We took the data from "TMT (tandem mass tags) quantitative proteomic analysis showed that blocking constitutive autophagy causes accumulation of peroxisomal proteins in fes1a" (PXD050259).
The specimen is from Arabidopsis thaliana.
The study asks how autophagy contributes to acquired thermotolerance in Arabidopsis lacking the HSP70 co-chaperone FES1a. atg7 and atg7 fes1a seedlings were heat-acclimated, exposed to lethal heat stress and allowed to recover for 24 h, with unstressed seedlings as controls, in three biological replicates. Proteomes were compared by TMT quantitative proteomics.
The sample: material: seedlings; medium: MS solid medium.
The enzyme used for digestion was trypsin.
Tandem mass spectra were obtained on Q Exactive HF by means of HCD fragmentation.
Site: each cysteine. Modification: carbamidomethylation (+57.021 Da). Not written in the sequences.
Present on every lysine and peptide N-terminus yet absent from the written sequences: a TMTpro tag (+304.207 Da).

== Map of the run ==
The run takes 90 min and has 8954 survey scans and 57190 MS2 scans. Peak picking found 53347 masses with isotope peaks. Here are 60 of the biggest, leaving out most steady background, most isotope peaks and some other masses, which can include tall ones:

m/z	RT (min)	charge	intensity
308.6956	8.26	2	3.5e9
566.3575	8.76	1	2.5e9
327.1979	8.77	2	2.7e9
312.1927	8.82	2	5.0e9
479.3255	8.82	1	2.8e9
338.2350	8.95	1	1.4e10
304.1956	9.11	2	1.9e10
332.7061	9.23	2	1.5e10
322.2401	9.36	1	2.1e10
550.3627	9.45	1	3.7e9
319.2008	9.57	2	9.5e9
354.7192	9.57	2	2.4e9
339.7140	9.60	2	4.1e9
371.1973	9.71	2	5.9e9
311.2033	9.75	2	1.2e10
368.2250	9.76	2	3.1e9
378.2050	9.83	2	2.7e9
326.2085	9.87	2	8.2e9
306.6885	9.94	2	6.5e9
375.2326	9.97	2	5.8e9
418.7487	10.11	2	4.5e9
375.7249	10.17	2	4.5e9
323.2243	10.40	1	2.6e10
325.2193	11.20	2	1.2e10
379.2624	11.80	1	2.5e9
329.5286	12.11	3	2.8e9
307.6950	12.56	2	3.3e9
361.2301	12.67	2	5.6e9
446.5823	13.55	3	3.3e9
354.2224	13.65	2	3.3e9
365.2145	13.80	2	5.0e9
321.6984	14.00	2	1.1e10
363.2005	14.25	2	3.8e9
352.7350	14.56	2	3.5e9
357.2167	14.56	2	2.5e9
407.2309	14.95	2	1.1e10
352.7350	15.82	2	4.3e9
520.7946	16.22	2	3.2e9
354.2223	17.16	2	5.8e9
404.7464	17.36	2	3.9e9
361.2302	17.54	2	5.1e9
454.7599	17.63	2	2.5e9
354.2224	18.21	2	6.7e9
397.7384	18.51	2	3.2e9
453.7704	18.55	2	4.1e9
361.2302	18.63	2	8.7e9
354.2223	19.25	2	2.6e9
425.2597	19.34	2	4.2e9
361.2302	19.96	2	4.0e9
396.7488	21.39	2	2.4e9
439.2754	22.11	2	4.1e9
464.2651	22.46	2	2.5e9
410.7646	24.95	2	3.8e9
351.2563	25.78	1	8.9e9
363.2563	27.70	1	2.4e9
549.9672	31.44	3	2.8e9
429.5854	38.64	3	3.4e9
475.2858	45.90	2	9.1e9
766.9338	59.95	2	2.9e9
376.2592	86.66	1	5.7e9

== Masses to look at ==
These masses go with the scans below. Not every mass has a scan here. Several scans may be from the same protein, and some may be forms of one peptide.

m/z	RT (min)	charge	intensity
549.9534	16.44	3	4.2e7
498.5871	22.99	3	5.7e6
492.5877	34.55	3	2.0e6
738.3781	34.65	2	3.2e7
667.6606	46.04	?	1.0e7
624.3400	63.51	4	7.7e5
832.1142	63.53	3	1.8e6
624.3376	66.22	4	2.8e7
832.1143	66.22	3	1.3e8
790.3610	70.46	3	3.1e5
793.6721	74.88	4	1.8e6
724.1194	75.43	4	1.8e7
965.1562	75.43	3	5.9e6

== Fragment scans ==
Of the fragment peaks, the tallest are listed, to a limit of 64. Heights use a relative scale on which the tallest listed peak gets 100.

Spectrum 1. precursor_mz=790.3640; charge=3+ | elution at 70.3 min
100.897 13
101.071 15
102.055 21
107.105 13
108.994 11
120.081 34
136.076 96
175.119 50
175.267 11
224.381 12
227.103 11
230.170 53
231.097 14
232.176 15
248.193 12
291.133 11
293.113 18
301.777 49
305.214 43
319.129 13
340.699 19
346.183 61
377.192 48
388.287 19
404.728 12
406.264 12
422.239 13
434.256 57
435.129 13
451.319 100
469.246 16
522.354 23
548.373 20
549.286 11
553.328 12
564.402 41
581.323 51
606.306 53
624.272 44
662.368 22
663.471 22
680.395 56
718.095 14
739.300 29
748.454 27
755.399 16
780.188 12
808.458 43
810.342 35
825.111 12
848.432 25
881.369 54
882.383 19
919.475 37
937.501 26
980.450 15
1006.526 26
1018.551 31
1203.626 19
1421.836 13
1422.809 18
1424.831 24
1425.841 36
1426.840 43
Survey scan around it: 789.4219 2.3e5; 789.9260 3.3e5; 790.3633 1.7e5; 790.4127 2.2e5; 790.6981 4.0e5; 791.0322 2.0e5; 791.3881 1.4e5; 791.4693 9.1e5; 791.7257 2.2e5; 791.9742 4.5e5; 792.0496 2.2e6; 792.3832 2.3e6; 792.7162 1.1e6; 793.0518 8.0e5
Hits: {"EFVQECYEVAADYDGNR": "99%"}
Protein: Phosphoenolpyruvate carboxylase 2 (PPC2, Q5GM68)
Assigned peaks:
100.897 13 none
101.071 15 imm(Q)
102.055 21 imm(E)
107.105 13 none
108.994 11 none
120.081 34 imm(F)
136.076 96 imm(Y)
175.119 50 y(1)
175.267 11 none
224.381 12 none
227.103 11 none
230.170 53 none
231.097 14 none
232.176 15 none
248.193 12 none
291.133 11 none
293.113 18 none
301.777 49 none
305.214 43 cleaved tag
319.129 13 none
340.699 19 none
346.183 61 y(3)
377.192 48 none
388.287 19 none
404.728 12 none
406.264 12 a(1)
422.239 13 none
434.256 57 b(1)
435.129 13 none
451.319 100 none
469.246 16 none
522.354 23 none
548.373 20 none
549.286 11 none
553.328 12 a(2)
564.402 41 none
581.323 51 b(2)
606.306 53 none
624.272 44 y(5)
662.368 22 none
663.471 22 none
680.395 56 b(3)
718.095 14 none
739.300 29 y(6)
748.454 27 none
755.399 16 none
780.188 12 none
808.458 43 b(4)
810.342 35 y(7)
825.111 12 none
848.432 25 none
881.369 54 y(8)
882.383 19 none
919.475 37 b(5)-H2O
937.501 26 b(5)
980.450 15 y(9)
1006.526 26 none
1018.551 31 none
1203.626 19 none
1421.836 13 none
1422.809 18 none
1424.831 24 none
1425.841 36 none
1426.840 43 none

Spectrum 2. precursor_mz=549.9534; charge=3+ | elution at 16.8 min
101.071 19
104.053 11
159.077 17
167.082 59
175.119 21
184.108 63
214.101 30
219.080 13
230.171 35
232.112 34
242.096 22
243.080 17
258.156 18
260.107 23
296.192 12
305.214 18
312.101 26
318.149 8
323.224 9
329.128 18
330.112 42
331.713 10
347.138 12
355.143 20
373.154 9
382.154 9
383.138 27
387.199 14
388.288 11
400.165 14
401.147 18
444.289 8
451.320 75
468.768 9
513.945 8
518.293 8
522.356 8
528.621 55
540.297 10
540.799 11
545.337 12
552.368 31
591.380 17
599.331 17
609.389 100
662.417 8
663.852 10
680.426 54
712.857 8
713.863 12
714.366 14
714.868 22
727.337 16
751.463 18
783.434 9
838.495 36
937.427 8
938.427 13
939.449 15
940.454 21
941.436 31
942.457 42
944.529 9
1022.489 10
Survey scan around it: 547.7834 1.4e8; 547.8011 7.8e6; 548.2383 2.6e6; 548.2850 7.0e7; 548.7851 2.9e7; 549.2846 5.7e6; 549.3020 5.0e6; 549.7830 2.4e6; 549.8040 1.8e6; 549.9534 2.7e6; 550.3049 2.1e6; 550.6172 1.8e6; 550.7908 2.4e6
Hits: {"RTPPTPQDEM(+15.99)R": "90%"}
Protein: Phosphoenolpyruvate carboxylase 2 (PPC2, Q5GM68) (or a close relative)
Assigned peaks:
101.071 19 imm(Q)
104.053 11 imm(M)
159.077 17 none
167.082 59 none
175.119 21 y(1)
184.108 63 none
214.101 30 none
219.080 13 none
230.171 35 none
232.112 34 none
242.096 22 none
243.080 17 none
258.156 18 y(2)-CH4SO
260.107 23 none
296.192 12 none
305.214 18 cleaved tag
312.101 26 none
318.149 8 none
323.224 9 none
329.128 18 none
330.112 42 none
331.713 10 none
347.138 12 none
355.143 20 none
373.154 9 none
382.154 9 none
383.138 27 none
387.199 14 y(3)-CH4SO
388.288 11 none
400.165 14 none
401.147 18 none
444.289 8 none
451.320 75 none
468.768 9 none
513.945 8 none
518.293 8 none
522.356 8 none
528.621 55 precursor-CH4SO³⁺
540.297 10 none
540.799 11 none
545.337 12 b(2)-NH3
552.368 31 none
591.380 17 none
599.331 17 b(8)²⁺
609.389 100 none
662.417 8 none
663.852 10 b(9)²⁺
680.426 54 none
712.857 8 none
713.863 12 none
714.366 14 none
714.868 22 none
727.337 16 y(6)-CH4SO
751.463 18 none
783.434 9 none
838.495 36 none
937.427 8 none
938.427 13 none
939.449 15 none
940.454 21 none
941.436 31 none
942.457 42 none
944.529 9 none
1022.489 10 y(9)-CH4SO

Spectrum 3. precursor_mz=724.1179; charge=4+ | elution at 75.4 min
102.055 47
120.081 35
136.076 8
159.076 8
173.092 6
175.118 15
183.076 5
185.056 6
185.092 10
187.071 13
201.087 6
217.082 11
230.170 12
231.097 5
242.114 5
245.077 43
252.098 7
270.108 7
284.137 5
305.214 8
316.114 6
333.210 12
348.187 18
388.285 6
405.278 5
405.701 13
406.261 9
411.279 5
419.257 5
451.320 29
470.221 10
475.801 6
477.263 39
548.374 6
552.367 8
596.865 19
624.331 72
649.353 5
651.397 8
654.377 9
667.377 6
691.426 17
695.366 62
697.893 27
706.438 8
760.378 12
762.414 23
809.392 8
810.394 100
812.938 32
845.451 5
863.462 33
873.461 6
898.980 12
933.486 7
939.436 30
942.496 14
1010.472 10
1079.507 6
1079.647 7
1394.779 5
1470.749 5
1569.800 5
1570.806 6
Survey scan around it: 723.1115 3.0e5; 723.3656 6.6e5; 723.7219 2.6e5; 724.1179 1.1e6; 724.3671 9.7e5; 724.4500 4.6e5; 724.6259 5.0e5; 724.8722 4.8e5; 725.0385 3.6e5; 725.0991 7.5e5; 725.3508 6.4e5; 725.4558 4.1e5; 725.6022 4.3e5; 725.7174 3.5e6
Hits: {"GDFADEASATTESDIEETLKR": "99%"}
Protein: Phosphoenolpyruvate carboxylase 2 (PPC2, Q5GM68)
Assigned peaks:
102.055 47 imm(E)
120.081 35 imm(F)
136.076 8 none
159.076 8 int AS
173.092 6 int AT
175.118 15 y(1)
183.076 5 int EA-H2O
185.056 6 none
185.092 10 none
187.071 13 int AD
201.087 6 int EA
217.082 11 int ES
230.170 12 none
231.097 5 int TE
242.114 5 none
245.077 43 int DE
252.098 7 none
270.108 7 none
284.137 5 none
305.214 8 cleaved tag
316.114 6 int ADE
333.210 12 none
348.187 18 none
388.285 6 none
405.278 5 none
405.701 13 none
406.261 9 none
411.279 5 y(4)²⁺
419.257 5 none
451.320 29 none
470.221 10 none
475.801 6 y(5)²⁺
477.263 39 b(2)
548.374 6 none
552.367 8 none
596.865 19 y(7)²⁺
624.331 72 b(3)
649.353 5 none
651.397 8 none
654.377 9 y(8)²⁺
667.377 6 a(4)
691.426 17 none
695.366 62 b(4)
697.893 27 y(9)²⁺
706.438 8 none
760.378 12 none
762.414 23 y(10)²⁺
809.392 8 none
810.394 100 b(5)
812.938 32 y(11)²⁺
845.451 5 none
863.462 33 y(12)²⁺
873.461 6 none
898.980 12 y(13)²⁺
933.486 7 y(14)-H2O²⁺
939.436 30 b(6)
942.496 14 y(14)²⁺
1010.472 10 b(7)
1079.507 6 none
1079.647 7 none
1394.779 5 y(9)
1470.749 5 none
1569.800 5 none
1570.806 6 none

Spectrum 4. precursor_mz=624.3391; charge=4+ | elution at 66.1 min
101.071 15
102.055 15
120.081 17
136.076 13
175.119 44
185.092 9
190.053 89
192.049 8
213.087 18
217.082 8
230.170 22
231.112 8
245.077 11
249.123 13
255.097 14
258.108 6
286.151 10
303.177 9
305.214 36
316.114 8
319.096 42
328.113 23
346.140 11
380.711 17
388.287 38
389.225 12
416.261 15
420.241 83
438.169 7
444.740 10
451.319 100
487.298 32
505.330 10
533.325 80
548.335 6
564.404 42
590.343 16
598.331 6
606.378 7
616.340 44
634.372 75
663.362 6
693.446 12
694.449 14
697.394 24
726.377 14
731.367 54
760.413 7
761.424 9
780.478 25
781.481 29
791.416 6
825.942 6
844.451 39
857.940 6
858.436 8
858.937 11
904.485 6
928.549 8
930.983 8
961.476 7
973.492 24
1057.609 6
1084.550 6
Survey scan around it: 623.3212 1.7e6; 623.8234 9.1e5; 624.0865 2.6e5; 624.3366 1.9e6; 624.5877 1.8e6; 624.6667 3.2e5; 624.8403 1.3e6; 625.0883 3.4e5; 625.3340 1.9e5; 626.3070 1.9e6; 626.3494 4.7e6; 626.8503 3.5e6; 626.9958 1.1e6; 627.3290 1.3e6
Hits: {"DITPDDKQELDEALQR": "99%"}
Protein: Phosphoenolpyruvate carboxylase 2 (PPC2, Q5GM68) (or a close relative)
Assigned peaks:
101.071 15 imm(Q)
102.055 15 imm(E)
120.081 17 none
136.076 13 none
175.119 44 y(1)
185.092 9 int PD-CO
190.053 89 none
192.049 8 none
213.087 18 int PD
217.082 8 int DE-CO
230.170 22 none
231.112 8 none
245.077 11 int DE
249.123 13 none
255.097 14 none
258.108 6 int QE
286.151 10 y(2)-NH3
303.177 9 y(2)
305.214 36 cleaved tag
316.114 8 int DEA
319.096 42 none
328.113 23 int PDD
346.140 11 none
380.711 17 none
388.287 38 none
389.225 12 none
416.261 15 y(3)
420.241 83 b(1)
438.169 7 none
444.740 10 none
451.319 100 none
487.298 32 y(4)
505.330 10 a(2)
533.325 80 b(2)
548.335 6 int DK
564.404 42 none
590.343 16 none
598.331 6 y(5)-H2O
606.378 7 a(3)
616.340 44 y(5)
634.372 75 b(3)
663.362 6 int DDK
693.446 12 none
694.449 14 none
697.394 24 b(7)²⁺
726.377 14 none
731.367 54 y(6)
760.413 7 int PDDK
761.424 9 b(8)²⁺
780.478 25 none
781.481 29 none
791.416 6 int DDKQ
825.942 6 b(9)²⁺
844.451 39 y(7)
857.940 6 none
858.436 8 none
858.937 11 none
904.485 6 none
928.549 8 none
930.983 8 y(13)²⁺
961.476 7 b(6)
973.492 24 y(8)
1057.609 6 none
1084.550 6 none

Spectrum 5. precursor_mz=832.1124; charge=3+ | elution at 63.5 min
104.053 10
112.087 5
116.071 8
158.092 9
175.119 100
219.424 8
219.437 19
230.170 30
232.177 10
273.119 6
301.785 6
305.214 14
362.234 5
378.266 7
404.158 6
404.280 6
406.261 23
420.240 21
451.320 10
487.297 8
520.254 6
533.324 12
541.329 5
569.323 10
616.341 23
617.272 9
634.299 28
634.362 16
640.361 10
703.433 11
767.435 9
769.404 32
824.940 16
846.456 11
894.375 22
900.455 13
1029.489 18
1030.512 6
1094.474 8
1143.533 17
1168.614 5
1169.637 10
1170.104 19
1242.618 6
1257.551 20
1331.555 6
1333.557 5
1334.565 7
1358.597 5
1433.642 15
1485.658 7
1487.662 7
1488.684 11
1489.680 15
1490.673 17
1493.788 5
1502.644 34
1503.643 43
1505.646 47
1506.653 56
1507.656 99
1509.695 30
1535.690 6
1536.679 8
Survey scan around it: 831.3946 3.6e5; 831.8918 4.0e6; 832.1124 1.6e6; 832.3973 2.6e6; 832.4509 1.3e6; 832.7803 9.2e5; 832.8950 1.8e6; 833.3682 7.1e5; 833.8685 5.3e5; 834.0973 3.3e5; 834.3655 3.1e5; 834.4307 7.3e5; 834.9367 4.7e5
The same neutral mass as scan 4, in a different charge state, but 3 min earlier. Recurring here: scan 4's b(1), b(2), y(1), y(4) and y(5).
Hits: {"DITPDDKQELDEALQR": "99%"}
Protein: Phosphoenolpyruvate carboxylase 2 (PPC2, Q5GM68) (or a close relative)
Assigned peaks:
104.053 10 none
112.087 5 imm(R-NH3)
116.071 8 none
158.092 9 y(1)-NH3
175.119 100 y(1)
219.424 8 none
219.437 19 none
230.170 30 none
232.177 10 none
273.119 6 none
301.785 6 none
305.214 14 cleaved tag
362.234 5 none
378.266 7 none
404.158 6 none
404.280 6 none
406.261 23 none
420.240 21 b(1)
451.320 10 none
487.297 8 y(4)
520.254 6 none
533.324 12 b(2)
541.329 5 none
569.323 10 none
616.341 23 y(5)
617.272 9 none
634.299 28 none
634.362 16 none
640.361 10 none
703.433 11 none
767.435 9 y(10)²⁺
769.404 32 none
824.940 16 y(11)²⁺
846.456 11 b(5)
894.375 22 none
900.455 13 none
1029.489 18 none
1030.512 6 none
1094.474 8 none
1143.533 17 none
1168.614 5 none
1169.637 10 none
1170.104 19 none
1242.618 6 none
1257.551 20 none
1331.555 6 none
1333.557 5 none
1334.565 7 none
1358.597 5 none
1433.642 15 none
1485.658 7 none
1487.662 7 none
1488.684 11 none
1489.680 15 none
1490.673 17 none
1493.788 5 none
1502.644 34 none
1503.643 43 none
1505.646 47 none
1506.653 56 none
1507.656 99 none
1509.695 30 none
1535.690 6 none
1536.679 8 none
Probable second peptide in the scan: TYAEMENVMDR, 2+, precursor 831.89. Ions: 520.254 [y(4)]; 569.323 [b(2)]; 634.299 [y(5)]; 640.361 [b(3)]; 769.404 [b(4)]; 894.375 [y(7)]; 1029.489 [b(6)]; 1143.533 [b(7)]

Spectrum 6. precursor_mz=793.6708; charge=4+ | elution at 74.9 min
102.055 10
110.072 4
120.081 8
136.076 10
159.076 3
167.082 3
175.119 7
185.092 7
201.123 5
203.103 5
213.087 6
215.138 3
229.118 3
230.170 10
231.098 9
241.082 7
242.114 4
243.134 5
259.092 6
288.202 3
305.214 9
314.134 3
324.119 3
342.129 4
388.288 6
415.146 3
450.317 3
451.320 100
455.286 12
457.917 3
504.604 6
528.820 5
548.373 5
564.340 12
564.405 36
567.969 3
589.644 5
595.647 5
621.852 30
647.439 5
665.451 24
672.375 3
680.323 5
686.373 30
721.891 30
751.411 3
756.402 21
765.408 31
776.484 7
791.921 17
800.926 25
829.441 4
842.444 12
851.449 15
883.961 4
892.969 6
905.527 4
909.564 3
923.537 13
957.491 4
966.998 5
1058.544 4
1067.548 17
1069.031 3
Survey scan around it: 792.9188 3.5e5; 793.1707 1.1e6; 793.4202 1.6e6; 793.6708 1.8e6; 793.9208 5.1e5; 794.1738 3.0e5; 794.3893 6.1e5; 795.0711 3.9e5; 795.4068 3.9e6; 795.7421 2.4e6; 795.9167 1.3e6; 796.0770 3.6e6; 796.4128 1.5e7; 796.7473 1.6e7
Hits: {"KGDFADEASATTESDIEETLK selected as M+2": "99%"}
Protein: Phosphoenolpyruvate carboxylase 2 (PPC2, Q5GM68)
Assigned peaks:
102.055 10 imm(E)
110.072 4 none
120.081 8 imm(F)
136.076 10 none
159.076 3 int AS
167.082 3 none
175.119 7 none
185.092 7 int TT-H2O
201.123 5 int DI-CO
203.103 5 int TT
213.087 6 int TE-H2O
215.138 3 int TL
229.118 3 int DI
230.170 10 none
231.098 9 int TE
241.082 7 int EE-H2O
242.114 4 none
243.134 5 int IE
259.092 6 int EE
288.202 3 none
305.214 9 cleaved tag
314.134 3 none
324.119 3 none
342.129 4 none
388.288 6 none
415.146 3 none
450.317 3 none
451.320 100 y(1)
455.286 12 b(3)²⁺
457.917 3 none
504.604 6 none
528.820 5 b(4)²⁺
548.373 5 none
564.340 12 b(5)²⁺
564.405 36 y(2)
567.969 3 none
589.644 5 none
595.647 5 none
621.852 30 b(6)²⁺
647.439 5 y(3)-H2O
665.451 24 y(3)
672.375 3 none
680.323 5 none
686.373 30 b(7)²⁺
721.891 30 b(8)²⁺
751.411 3 none
756.402 21 b(9)-H2O²⁺
765.408 31 b(9)²⁺
776.484 7 y(4)-H2O
791.921 17 b(10)-H2O²⁺
800.926 25 b(10)²⁺
829.441 4 none
842.444 12 b(11)-H2O²⁺
851.449 15 b(11)²⁺
883.961 4 none
892.969 6 b(12)-H2O²⁺
905.527 4 y(5)-H2O
909.564 3 b(3)
923.537 13 y(5)
957.491 4 b(13)-H2O²⁺
966.998 5 none
1058.544 4 none
1067.548 17 none
1069.031 3 none

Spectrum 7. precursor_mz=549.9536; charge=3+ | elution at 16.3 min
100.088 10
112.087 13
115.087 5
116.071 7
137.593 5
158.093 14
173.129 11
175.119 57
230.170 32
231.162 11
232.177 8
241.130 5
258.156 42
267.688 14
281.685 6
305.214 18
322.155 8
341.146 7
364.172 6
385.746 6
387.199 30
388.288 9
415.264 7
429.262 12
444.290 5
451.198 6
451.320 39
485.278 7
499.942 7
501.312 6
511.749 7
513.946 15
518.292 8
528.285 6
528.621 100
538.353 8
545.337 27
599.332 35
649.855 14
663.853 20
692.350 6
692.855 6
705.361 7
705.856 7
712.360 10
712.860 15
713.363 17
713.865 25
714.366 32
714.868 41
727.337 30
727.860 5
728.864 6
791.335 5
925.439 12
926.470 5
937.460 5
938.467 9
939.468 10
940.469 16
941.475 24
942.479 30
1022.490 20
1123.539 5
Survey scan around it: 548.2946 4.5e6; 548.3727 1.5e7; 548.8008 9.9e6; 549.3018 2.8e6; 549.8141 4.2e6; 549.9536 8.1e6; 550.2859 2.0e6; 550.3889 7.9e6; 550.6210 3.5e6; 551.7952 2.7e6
Same precursor as scan 2. The peaks in common include scan 2's b(8)²⁺, b(9)²⁺ and y(1).
Hits: {"RTPPTPQDEM(+15.99)R": "99%"}
Protein: Phosphoenolpyruvate carboxylase 2 (PPC2, Q5GM68) (or a close relative)
Assigned peaks:
100.088 10 none
112.087 13 imm(R-NH3)
115.087 5 none
116.071 7 none
137.593 5 none
158.093 14 y(1)-NH3
173.129 11 none
175.119 57 y(1)
230.170 32 none
231.162 11 b(1)²⁺
232.177 8 none
241.130 5 none
258.156 42 y(2)-CH4SO
267.688 14 none
281.685 6 b(2)²⁺
305.214 18 cleaved tag
322.155 8 y(2)
341.146 7 int PQD
364.172 6 none
385.746 6 none
387.199 30 y(3)-CH4SO
388.288 9 none
415.264 7 none
429.262 12 b(5)²⁺
444.290 5 none
451.198 6 y(3)
451.320 39 none
485.278 7 none
499.942 7 none
501.312 6 none
511.749 7 none
513.946 15 none
518.292 8 none
528.285 6 none
528.621 100 precursor-CH4SO³⁺
538.353 8 none
545.337 27 b(2)-NH3
599.332 35 b(8)²⁺
649.855 14 none
663.853 20 b(9)²⁺
692.350 6 none
692.855 6 none
705.361 7 none
705.856 7 none
712.360 10 none
712.860 15 none
713.363 17 none
713.865 25 none
714.366 32 none
714.868 41 none
727.337 30 y(6)-CH4SO
727.860 5 none
728.864 6 b(10)-NH3²⁺
791.335 5 y(6)
925.439 12 y(8)-CH4SO
926.470 5 none
937.460 5 none
938.467 9 none
939.468 10 none
940.469 16 none
941.475 24 none
942.479 30 none
1022.490 20 y(9)-CH4SO
1123.539 5 y(10)-CH4SO

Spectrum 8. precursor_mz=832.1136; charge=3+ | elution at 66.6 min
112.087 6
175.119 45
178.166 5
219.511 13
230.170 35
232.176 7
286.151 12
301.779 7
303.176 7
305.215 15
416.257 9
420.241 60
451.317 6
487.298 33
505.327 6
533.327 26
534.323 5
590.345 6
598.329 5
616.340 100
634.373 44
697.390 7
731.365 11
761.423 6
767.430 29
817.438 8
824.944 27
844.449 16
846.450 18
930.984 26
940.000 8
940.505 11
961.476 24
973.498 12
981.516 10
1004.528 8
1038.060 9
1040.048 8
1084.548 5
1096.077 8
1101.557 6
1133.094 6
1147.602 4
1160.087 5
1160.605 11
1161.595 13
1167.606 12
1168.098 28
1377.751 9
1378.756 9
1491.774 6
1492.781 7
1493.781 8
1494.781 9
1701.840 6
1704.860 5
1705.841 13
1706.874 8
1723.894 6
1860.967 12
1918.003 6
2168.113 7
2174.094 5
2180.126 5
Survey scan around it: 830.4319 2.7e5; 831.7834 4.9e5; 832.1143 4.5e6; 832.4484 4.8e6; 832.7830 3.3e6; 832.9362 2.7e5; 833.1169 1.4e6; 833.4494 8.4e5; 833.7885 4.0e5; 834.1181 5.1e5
Same precursor as scan 5, but 3 min later. Shared peaks include that scan's b(1), b(2), b(5), y(1), y(4), y(5), y(10)²⁺ and y(11)²⁺.
Hits: {"DITPDDKQELDEALQR": "99%"}
Protein: Phosphoenolpyruvate carboxylase 2 (PPC2, Q5GM68) (or a close relative)
Assigned peaks:
112.087 6 imm(R-NH3)
175.119 45 y(1)
178.166 5 none
219.511 13 none
230.170 35 none
232.176 7 none
286.151 12 y(2)-NH3
301.779 7 none
303.176 7 y(2)
305.215 15 cleaved tag
416.257 9 y(3)
420.241 60 b(1)
451.317 6 none
487.298 33 y(4)
505.327 6 a(2)
533.327 26 b(2)
534.323 5 none
590.345 6 none
598.329 5 y(5)-H2O
616.340 100 y(5)
634.373 44 b(3)
697.390 7 b(7)²⁺
731.365 11 y(6)
761.423 6 b(8)²⁺
767.430 29 y(10)²⁺
817.438 8 b(9)-NH3²⁺
824.944 27 y(11)²⁺
844.449 16 y(7)
846.450 18 b(5)
930.984 26 y(13)²⁺
940.000 8 b(11)²⁺
940.505 11 b(11)²⁺ 13C
961.476 24 b(6)
973.498 12 y(8)
981.516 10 y(14)²⁺
1004.528 8 b(12)²⁺
1038.060 9 y(15)²⁺
1040.048 8 b(13)²⁺
1084.548 5 y(9)-NH3
1096.077 8 none
1101.557 6 y(9)
1133.094 6 none
1147.602 4 none
1160.087 5 none
1160.605 11 b(15)²⁺
1161.595 13 none
1167.606 12 none
1168.098 28 none
1377.751 9 none
1378.756 9 none
1491.774 6 none
1492.781 7 none
1493.781 8 none
1494.781 9 none
1701.840 6 none
1704.860 5 none
1705.841 13 none
1706.874 8 none
1723.894 6 none
1860.967 12 y(13)
1918.003 6 none
2168.113 7 none
2174.094 5 none
2180.126 5 none

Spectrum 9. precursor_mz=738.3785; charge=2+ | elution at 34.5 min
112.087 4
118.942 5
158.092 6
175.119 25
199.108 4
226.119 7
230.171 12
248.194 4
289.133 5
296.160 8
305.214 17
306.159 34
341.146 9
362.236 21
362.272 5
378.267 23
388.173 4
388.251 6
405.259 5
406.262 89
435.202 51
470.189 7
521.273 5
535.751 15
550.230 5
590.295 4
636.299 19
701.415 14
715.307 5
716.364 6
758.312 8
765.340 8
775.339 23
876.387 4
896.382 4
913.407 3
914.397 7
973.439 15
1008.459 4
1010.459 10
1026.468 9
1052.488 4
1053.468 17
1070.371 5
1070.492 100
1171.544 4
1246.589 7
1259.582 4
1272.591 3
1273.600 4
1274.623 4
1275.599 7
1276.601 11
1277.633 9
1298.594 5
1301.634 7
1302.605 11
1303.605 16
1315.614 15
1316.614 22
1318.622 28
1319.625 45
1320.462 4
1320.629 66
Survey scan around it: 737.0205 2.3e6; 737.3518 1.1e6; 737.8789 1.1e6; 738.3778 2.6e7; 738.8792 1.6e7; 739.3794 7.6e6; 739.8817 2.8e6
Hits: {"TPPTPQDEMR": "99%"}
Protein: Phosphoenolpyruvate carboxylase 2 (PPC2, Q5GM68) (or a close relative)
Assigned peaks:
112.087 4 imm(R-NH3)
118.942 5 none
158.092 6 y(1)-NH3
175.119 25 y(1)
199.108 4 int PT
226.119 7 int PQ
230.171 12 none
248.194 4 none
289.133 5 y(2)-NH3
296.160 8 int PPT
305.214 17 cleaved tag
306.159 34 y(2)
341.146 9 int PQD
362.236 21 none
362.272 5 none
378.267 23 a(1)
388.173 4 y(6)²⁺
388.251 6 none
405.259 5 none
406.262 89 b(1)
435.202 51 y(3)
470.189 7 int PQDE
521.273 5 int PPTPQ
535.751 15 y(9)²⁺
550.230 5 y(4)
590.295 4 none
636.299 19 int PPTPQD
701.415 14 b(4)
715.307 5 none
716.364 6 none
758.312 8 y(6)-NH3
765.340 8 none
775.339 23 y(6)
876.387 4 y(7)
896.382 4 none
913.407 3 none
914.397 7 none
973.439 15 y(8)
1008.459 4 none
1010.459 10 none
1026.468 9 none
1052.488 4 y(9)-H2O
1053.468 17 y(9)-NH3
1070.371 5 none
1070.492 100 y(9)
1171.544 4 none
1246.589 7 none
1259.582 4 none
1272.591 3 none
1273.600 4 none
1274.623 4 none
1275.599 7 none
1276.601 11 none
1277.633 9 none
1298.594 5 none
1301.634 7 b(9)
1302.605 11 none
1303.605 16 none
1315.614 15 none
1316.614 22 none
1318.622 28 none
1319.625 45 none
1320.462 4 none
1320.629 66 none

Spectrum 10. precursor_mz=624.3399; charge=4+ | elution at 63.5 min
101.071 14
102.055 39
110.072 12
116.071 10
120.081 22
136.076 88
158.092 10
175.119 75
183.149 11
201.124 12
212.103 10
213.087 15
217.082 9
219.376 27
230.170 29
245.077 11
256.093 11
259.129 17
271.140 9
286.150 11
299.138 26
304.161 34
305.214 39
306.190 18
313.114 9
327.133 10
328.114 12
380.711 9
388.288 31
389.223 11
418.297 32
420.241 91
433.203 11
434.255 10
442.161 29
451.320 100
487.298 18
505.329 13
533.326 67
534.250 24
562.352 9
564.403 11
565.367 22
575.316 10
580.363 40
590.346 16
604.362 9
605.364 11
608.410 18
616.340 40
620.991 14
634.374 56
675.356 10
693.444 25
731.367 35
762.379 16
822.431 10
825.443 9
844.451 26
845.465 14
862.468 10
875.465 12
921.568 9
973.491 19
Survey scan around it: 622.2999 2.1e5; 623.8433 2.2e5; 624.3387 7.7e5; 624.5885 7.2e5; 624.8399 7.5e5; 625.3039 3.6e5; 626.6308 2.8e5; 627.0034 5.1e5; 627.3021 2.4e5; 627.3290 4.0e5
The same precursor as scan 4, but 3 min earlier. Shared peaks include scan 4's b(2), b(3), y(1), y(4), y(5), y(6), y(7) and y(8).
Hits: {"DITPDDKQELDEALQR": "99%"}
Protein: Phosphoenolpyruvate carboxylase 2 (PPC2, Q5GM68) (or a close relative)
Assigned peaks:
101.071 14 imm(Q)
102.055 39 imm(E)
110.072 12 none
116.071 10 none
120.081 22 none
136.076 88 none
158.092 10 y(1)-NH3
175.119 75 y(1)
183.149 11 none
201.124 12 none
212.103 10 none
213.087 15 none
217.082 9 none
219.376 27 none
230.170 29 none
245.077 11 none
256.093 11 none
259.129 17 none
271.140 9 none
286.150 11 y(2)-NH3
299.138 26 none
304.161 34 none
305.214 39 cleaved tag
306.190 18 none
313.114 9 none
327.133 10 none
328.114 12 int PDD
380.711 9 none
388.288 31 none
389.223 11 none
418.297 32 none
420.241 91 b(1)
433.203 11 none
434.255 10 none
442.161 29 none
451.320 100 none
487.298 18 y(4)
505.329 13 a(2)
533.326 67 b(2)
534.250 24 none
562.352 9 none
564.403 11 none
565.367 22 none
575.316 10 none
580.363 40 none
590.346 16 none
604.362 9 none
605.364 11 none
608.410 18 none
616.340 40 y(5)
620.991 14 y(13)³⁺
634.374 56 b(3)
675.356 10 none
693.444 25 none
731.367 35 y(6)
762.379 16 none
822.431 10 none
825.443 9 none
844.451 26 y(7)
845.465 14 none
862.468 10 none
875.465 12 none
921.568 9 none
973.491 19 y(8)

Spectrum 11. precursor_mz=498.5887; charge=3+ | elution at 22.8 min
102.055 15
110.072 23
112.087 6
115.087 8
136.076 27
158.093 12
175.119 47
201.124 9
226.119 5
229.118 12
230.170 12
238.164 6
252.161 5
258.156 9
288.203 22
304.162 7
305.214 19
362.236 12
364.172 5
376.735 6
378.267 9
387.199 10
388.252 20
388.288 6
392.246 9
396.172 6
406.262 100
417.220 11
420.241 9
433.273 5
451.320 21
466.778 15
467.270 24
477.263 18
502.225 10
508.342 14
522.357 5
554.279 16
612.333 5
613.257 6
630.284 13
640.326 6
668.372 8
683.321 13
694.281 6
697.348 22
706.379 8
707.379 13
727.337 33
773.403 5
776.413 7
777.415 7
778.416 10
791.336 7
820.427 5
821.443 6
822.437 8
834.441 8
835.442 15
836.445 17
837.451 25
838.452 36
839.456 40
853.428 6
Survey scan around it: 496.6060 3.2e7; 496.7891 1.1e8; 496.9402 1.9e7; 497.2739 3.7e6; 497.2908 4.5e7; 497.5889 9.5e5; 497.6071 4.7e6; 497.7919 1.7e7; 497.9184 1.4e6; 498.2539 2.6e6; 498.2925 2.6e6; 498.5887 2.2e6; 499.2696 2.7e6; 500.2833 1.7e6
Hits: {"DGYGIEHQNR selected as M+1": "90%"}
Assigned peaks:
102.055 15 imm(E)
110.072 23 imm(H)
112.087 6 imm(R-NH3)
115.087 8 none
136.076 27 imm(Y)
158.093 12 y(1)-NH3
175.119 47 y(1)
201.124 9 none
226.119 5 none
229.118 12 none
230.170 12 none
238.164 6 none
252.161 5 none
258.156 9 none
288.203 22 none
304.162 7 none
305.214 19 cleaved tag
362.236 12 none
364.172 5 none
376.735 6 none
378.267 9 none
387.199 10 none
388.252 20 none
388.288 6 none
392.246 9 a(1)
396.172 6 none
406.262 100 none
417.220 11 y(3)
420.241 9 b(1)
433.273 5 none
451.320 21 none
466.778 15 none
467.270 24 none
477.263 18 b(2)
502.225 10 none
508.342 14 none
522.357 5 none
554.279 16 y(4)
612.333 5 a(3)
613.257 6 none
630.284 13 none
640.326 6 b(3)
668.372 8 none
683.321 13 y(5)
694.281 6 none
697.348 22 b(4)
706.379 8 none
707.379 13 none
727.337 33 none
773.403 5 none
776.413 7 none
777.415 7 none
778.416 10 none
791.336 7 none
820.427 5 none
821.443 6 none
822.437 8 none
834.441 8 none
835.442 15 none
836.445 17 none
837.451 25 none
838.452 36 none
839.456 40 none
853.428 6 y(7)

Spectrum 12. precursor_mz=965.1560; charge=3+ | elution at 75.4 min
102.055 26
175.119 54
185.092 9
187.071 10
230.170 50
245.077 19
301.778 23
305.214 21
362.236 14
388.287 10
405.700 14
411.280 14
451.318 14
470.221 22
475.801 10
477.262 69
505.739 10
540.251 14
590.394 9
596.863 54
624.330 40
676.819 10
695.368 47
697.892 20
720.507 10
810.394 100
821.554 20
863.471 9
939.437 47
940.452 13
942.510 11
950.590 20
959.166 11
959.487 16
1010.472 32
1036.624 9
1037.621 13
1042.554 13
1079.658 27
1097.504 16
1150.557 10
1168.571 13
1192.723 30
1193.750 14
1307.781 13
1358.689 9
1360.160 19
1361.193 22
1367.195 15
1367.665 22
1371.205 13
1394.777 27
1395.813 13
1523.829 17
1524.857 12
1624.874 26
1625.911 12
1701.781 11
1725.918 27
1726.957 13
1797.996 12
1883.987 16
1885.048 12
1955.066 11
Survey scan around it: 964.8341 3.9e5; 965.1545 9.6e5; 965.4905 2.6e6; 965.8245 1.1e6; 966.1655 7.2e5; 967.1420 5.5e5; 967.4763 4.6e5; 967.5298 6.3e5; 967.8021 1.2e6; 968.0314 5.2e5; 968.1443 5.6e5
Same neutral mass as scan 3, at another charge and at about the same time. Recurring here: scan 3's y(1), y(4)²⁺, y(5)²⁺, y(7)²⁺, y(9), y(9)²⁺, y(12)²⁺ and y(14)²⁺.
Hits: {"GDFADEASATTESDIEETLKR": "99%"}
Protein: Phosphoenolpyruvate carboxylase 2 (PPC2, Q5GM68)
Assigned peaks:
102.055 26 imm(E)
175.119 54 y(1)
185.092 9 none
187.071 10 int AD
230.170 50 none
245.077 19 int DE
301.778 23 none
305.214 21 cleaved tag
362.236 14 b(1)
388.287 10 none
405.700 14 none
411.280 14 y(4)²⁺
451.318 14 none
470.221 22 none
475.801 10 y(5)²⁺
477.262 69 b(2)
505.739 10 none
540.251 14 none
590.394 9 y(2)-NH3
596.863 54 y(7)²⁺
624.330 40 b(3)
676.819 10 none
695.368 47 b(4)
697.892 20 y(9)²⁺
720.507 10 y(3)
810.394 100 b(5)
821.554 20 y(4)
863.471 9 y(12)²⁺
939.437 47 b(6)
940.452 13 none
942.510 11 y(14)²⁺
950.590 20 y(5)
959.166 11 precursor-H2O³⁺
959.487 16 precursor-NH3³⁺
1010.472 32 b(7)
1036.624 9 none
1037.621 13 none
1042.554 13 none
1079.658 27 none
1097.504 16 b(8)
1150.557 10 none
1168.571 13 none
1192.723 30 y(7)
1193.750 14 none
1307.781 13 none
1358.689 9 none
1360.160 19 b(20)²⁺
1361.193 22 none
1367.195 15 none
1367.665 22 none
1371.205 13 none
1394.777 27 y(9)
1395.813 13 none
1523.829 17 y(10)
1524.857 12 none
1624.874 26 y(11)
1625.911 12 none
1701.781 11 none
1725.918 27 y(12)
1726.957 13 none
1797.996 12 none
1883.987 16 y(14)
1885.048 12 none
1955.066 11 none

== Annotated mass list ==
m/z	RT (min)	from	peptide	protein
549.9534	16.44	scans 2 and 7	RTPPTPQDEM(+15.99)R	PPC2 (or a close relative)
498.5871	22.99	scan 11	DGYGIEHQNR selected as M+1	-
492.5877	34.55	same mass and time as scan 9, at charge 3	TPPTPQDEMR	PPC2 (or a close relative)
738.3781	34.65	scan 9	TPPTPQDEMR	PPC2 (or a close relative)
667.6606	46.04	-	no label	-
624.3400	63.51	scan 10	DITPDDKQELDEALQR	PPC2 (or a close relative)
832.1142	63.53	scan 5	DITPDDKQELDEALQR	PPC2 (or a close relative)
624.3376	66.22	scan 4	DITPDDKQELDEALQR	PPC2 (or a close relative)
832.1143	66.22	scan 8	DITPDDKQELDEALQR	PPC2 (or a close relative)
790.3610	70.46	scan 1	EFVQECYEVAADYDGNR	PPC2
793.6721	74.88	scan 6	KGDFADEASATTESDIEETLK selected as M+2	PPC2
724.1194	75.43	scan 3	GDFADEASATTESDIEETLKR	PPC2
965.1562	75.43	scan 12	GDFADEASATTESDIEETLKR	PPC2

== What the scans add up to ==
- Scans 1, 2, 3, 4, 5, 6, 7, 8, 9, 10 and 12: 6 peptides of Phosphoenolpyruvate carboxylase 2 (PPC2, Q5GM68). These scans cover residues 55-71, 124-145, 199-214 and 227-237 of its 963 residues. 3 of the peptides could also come from a close relative.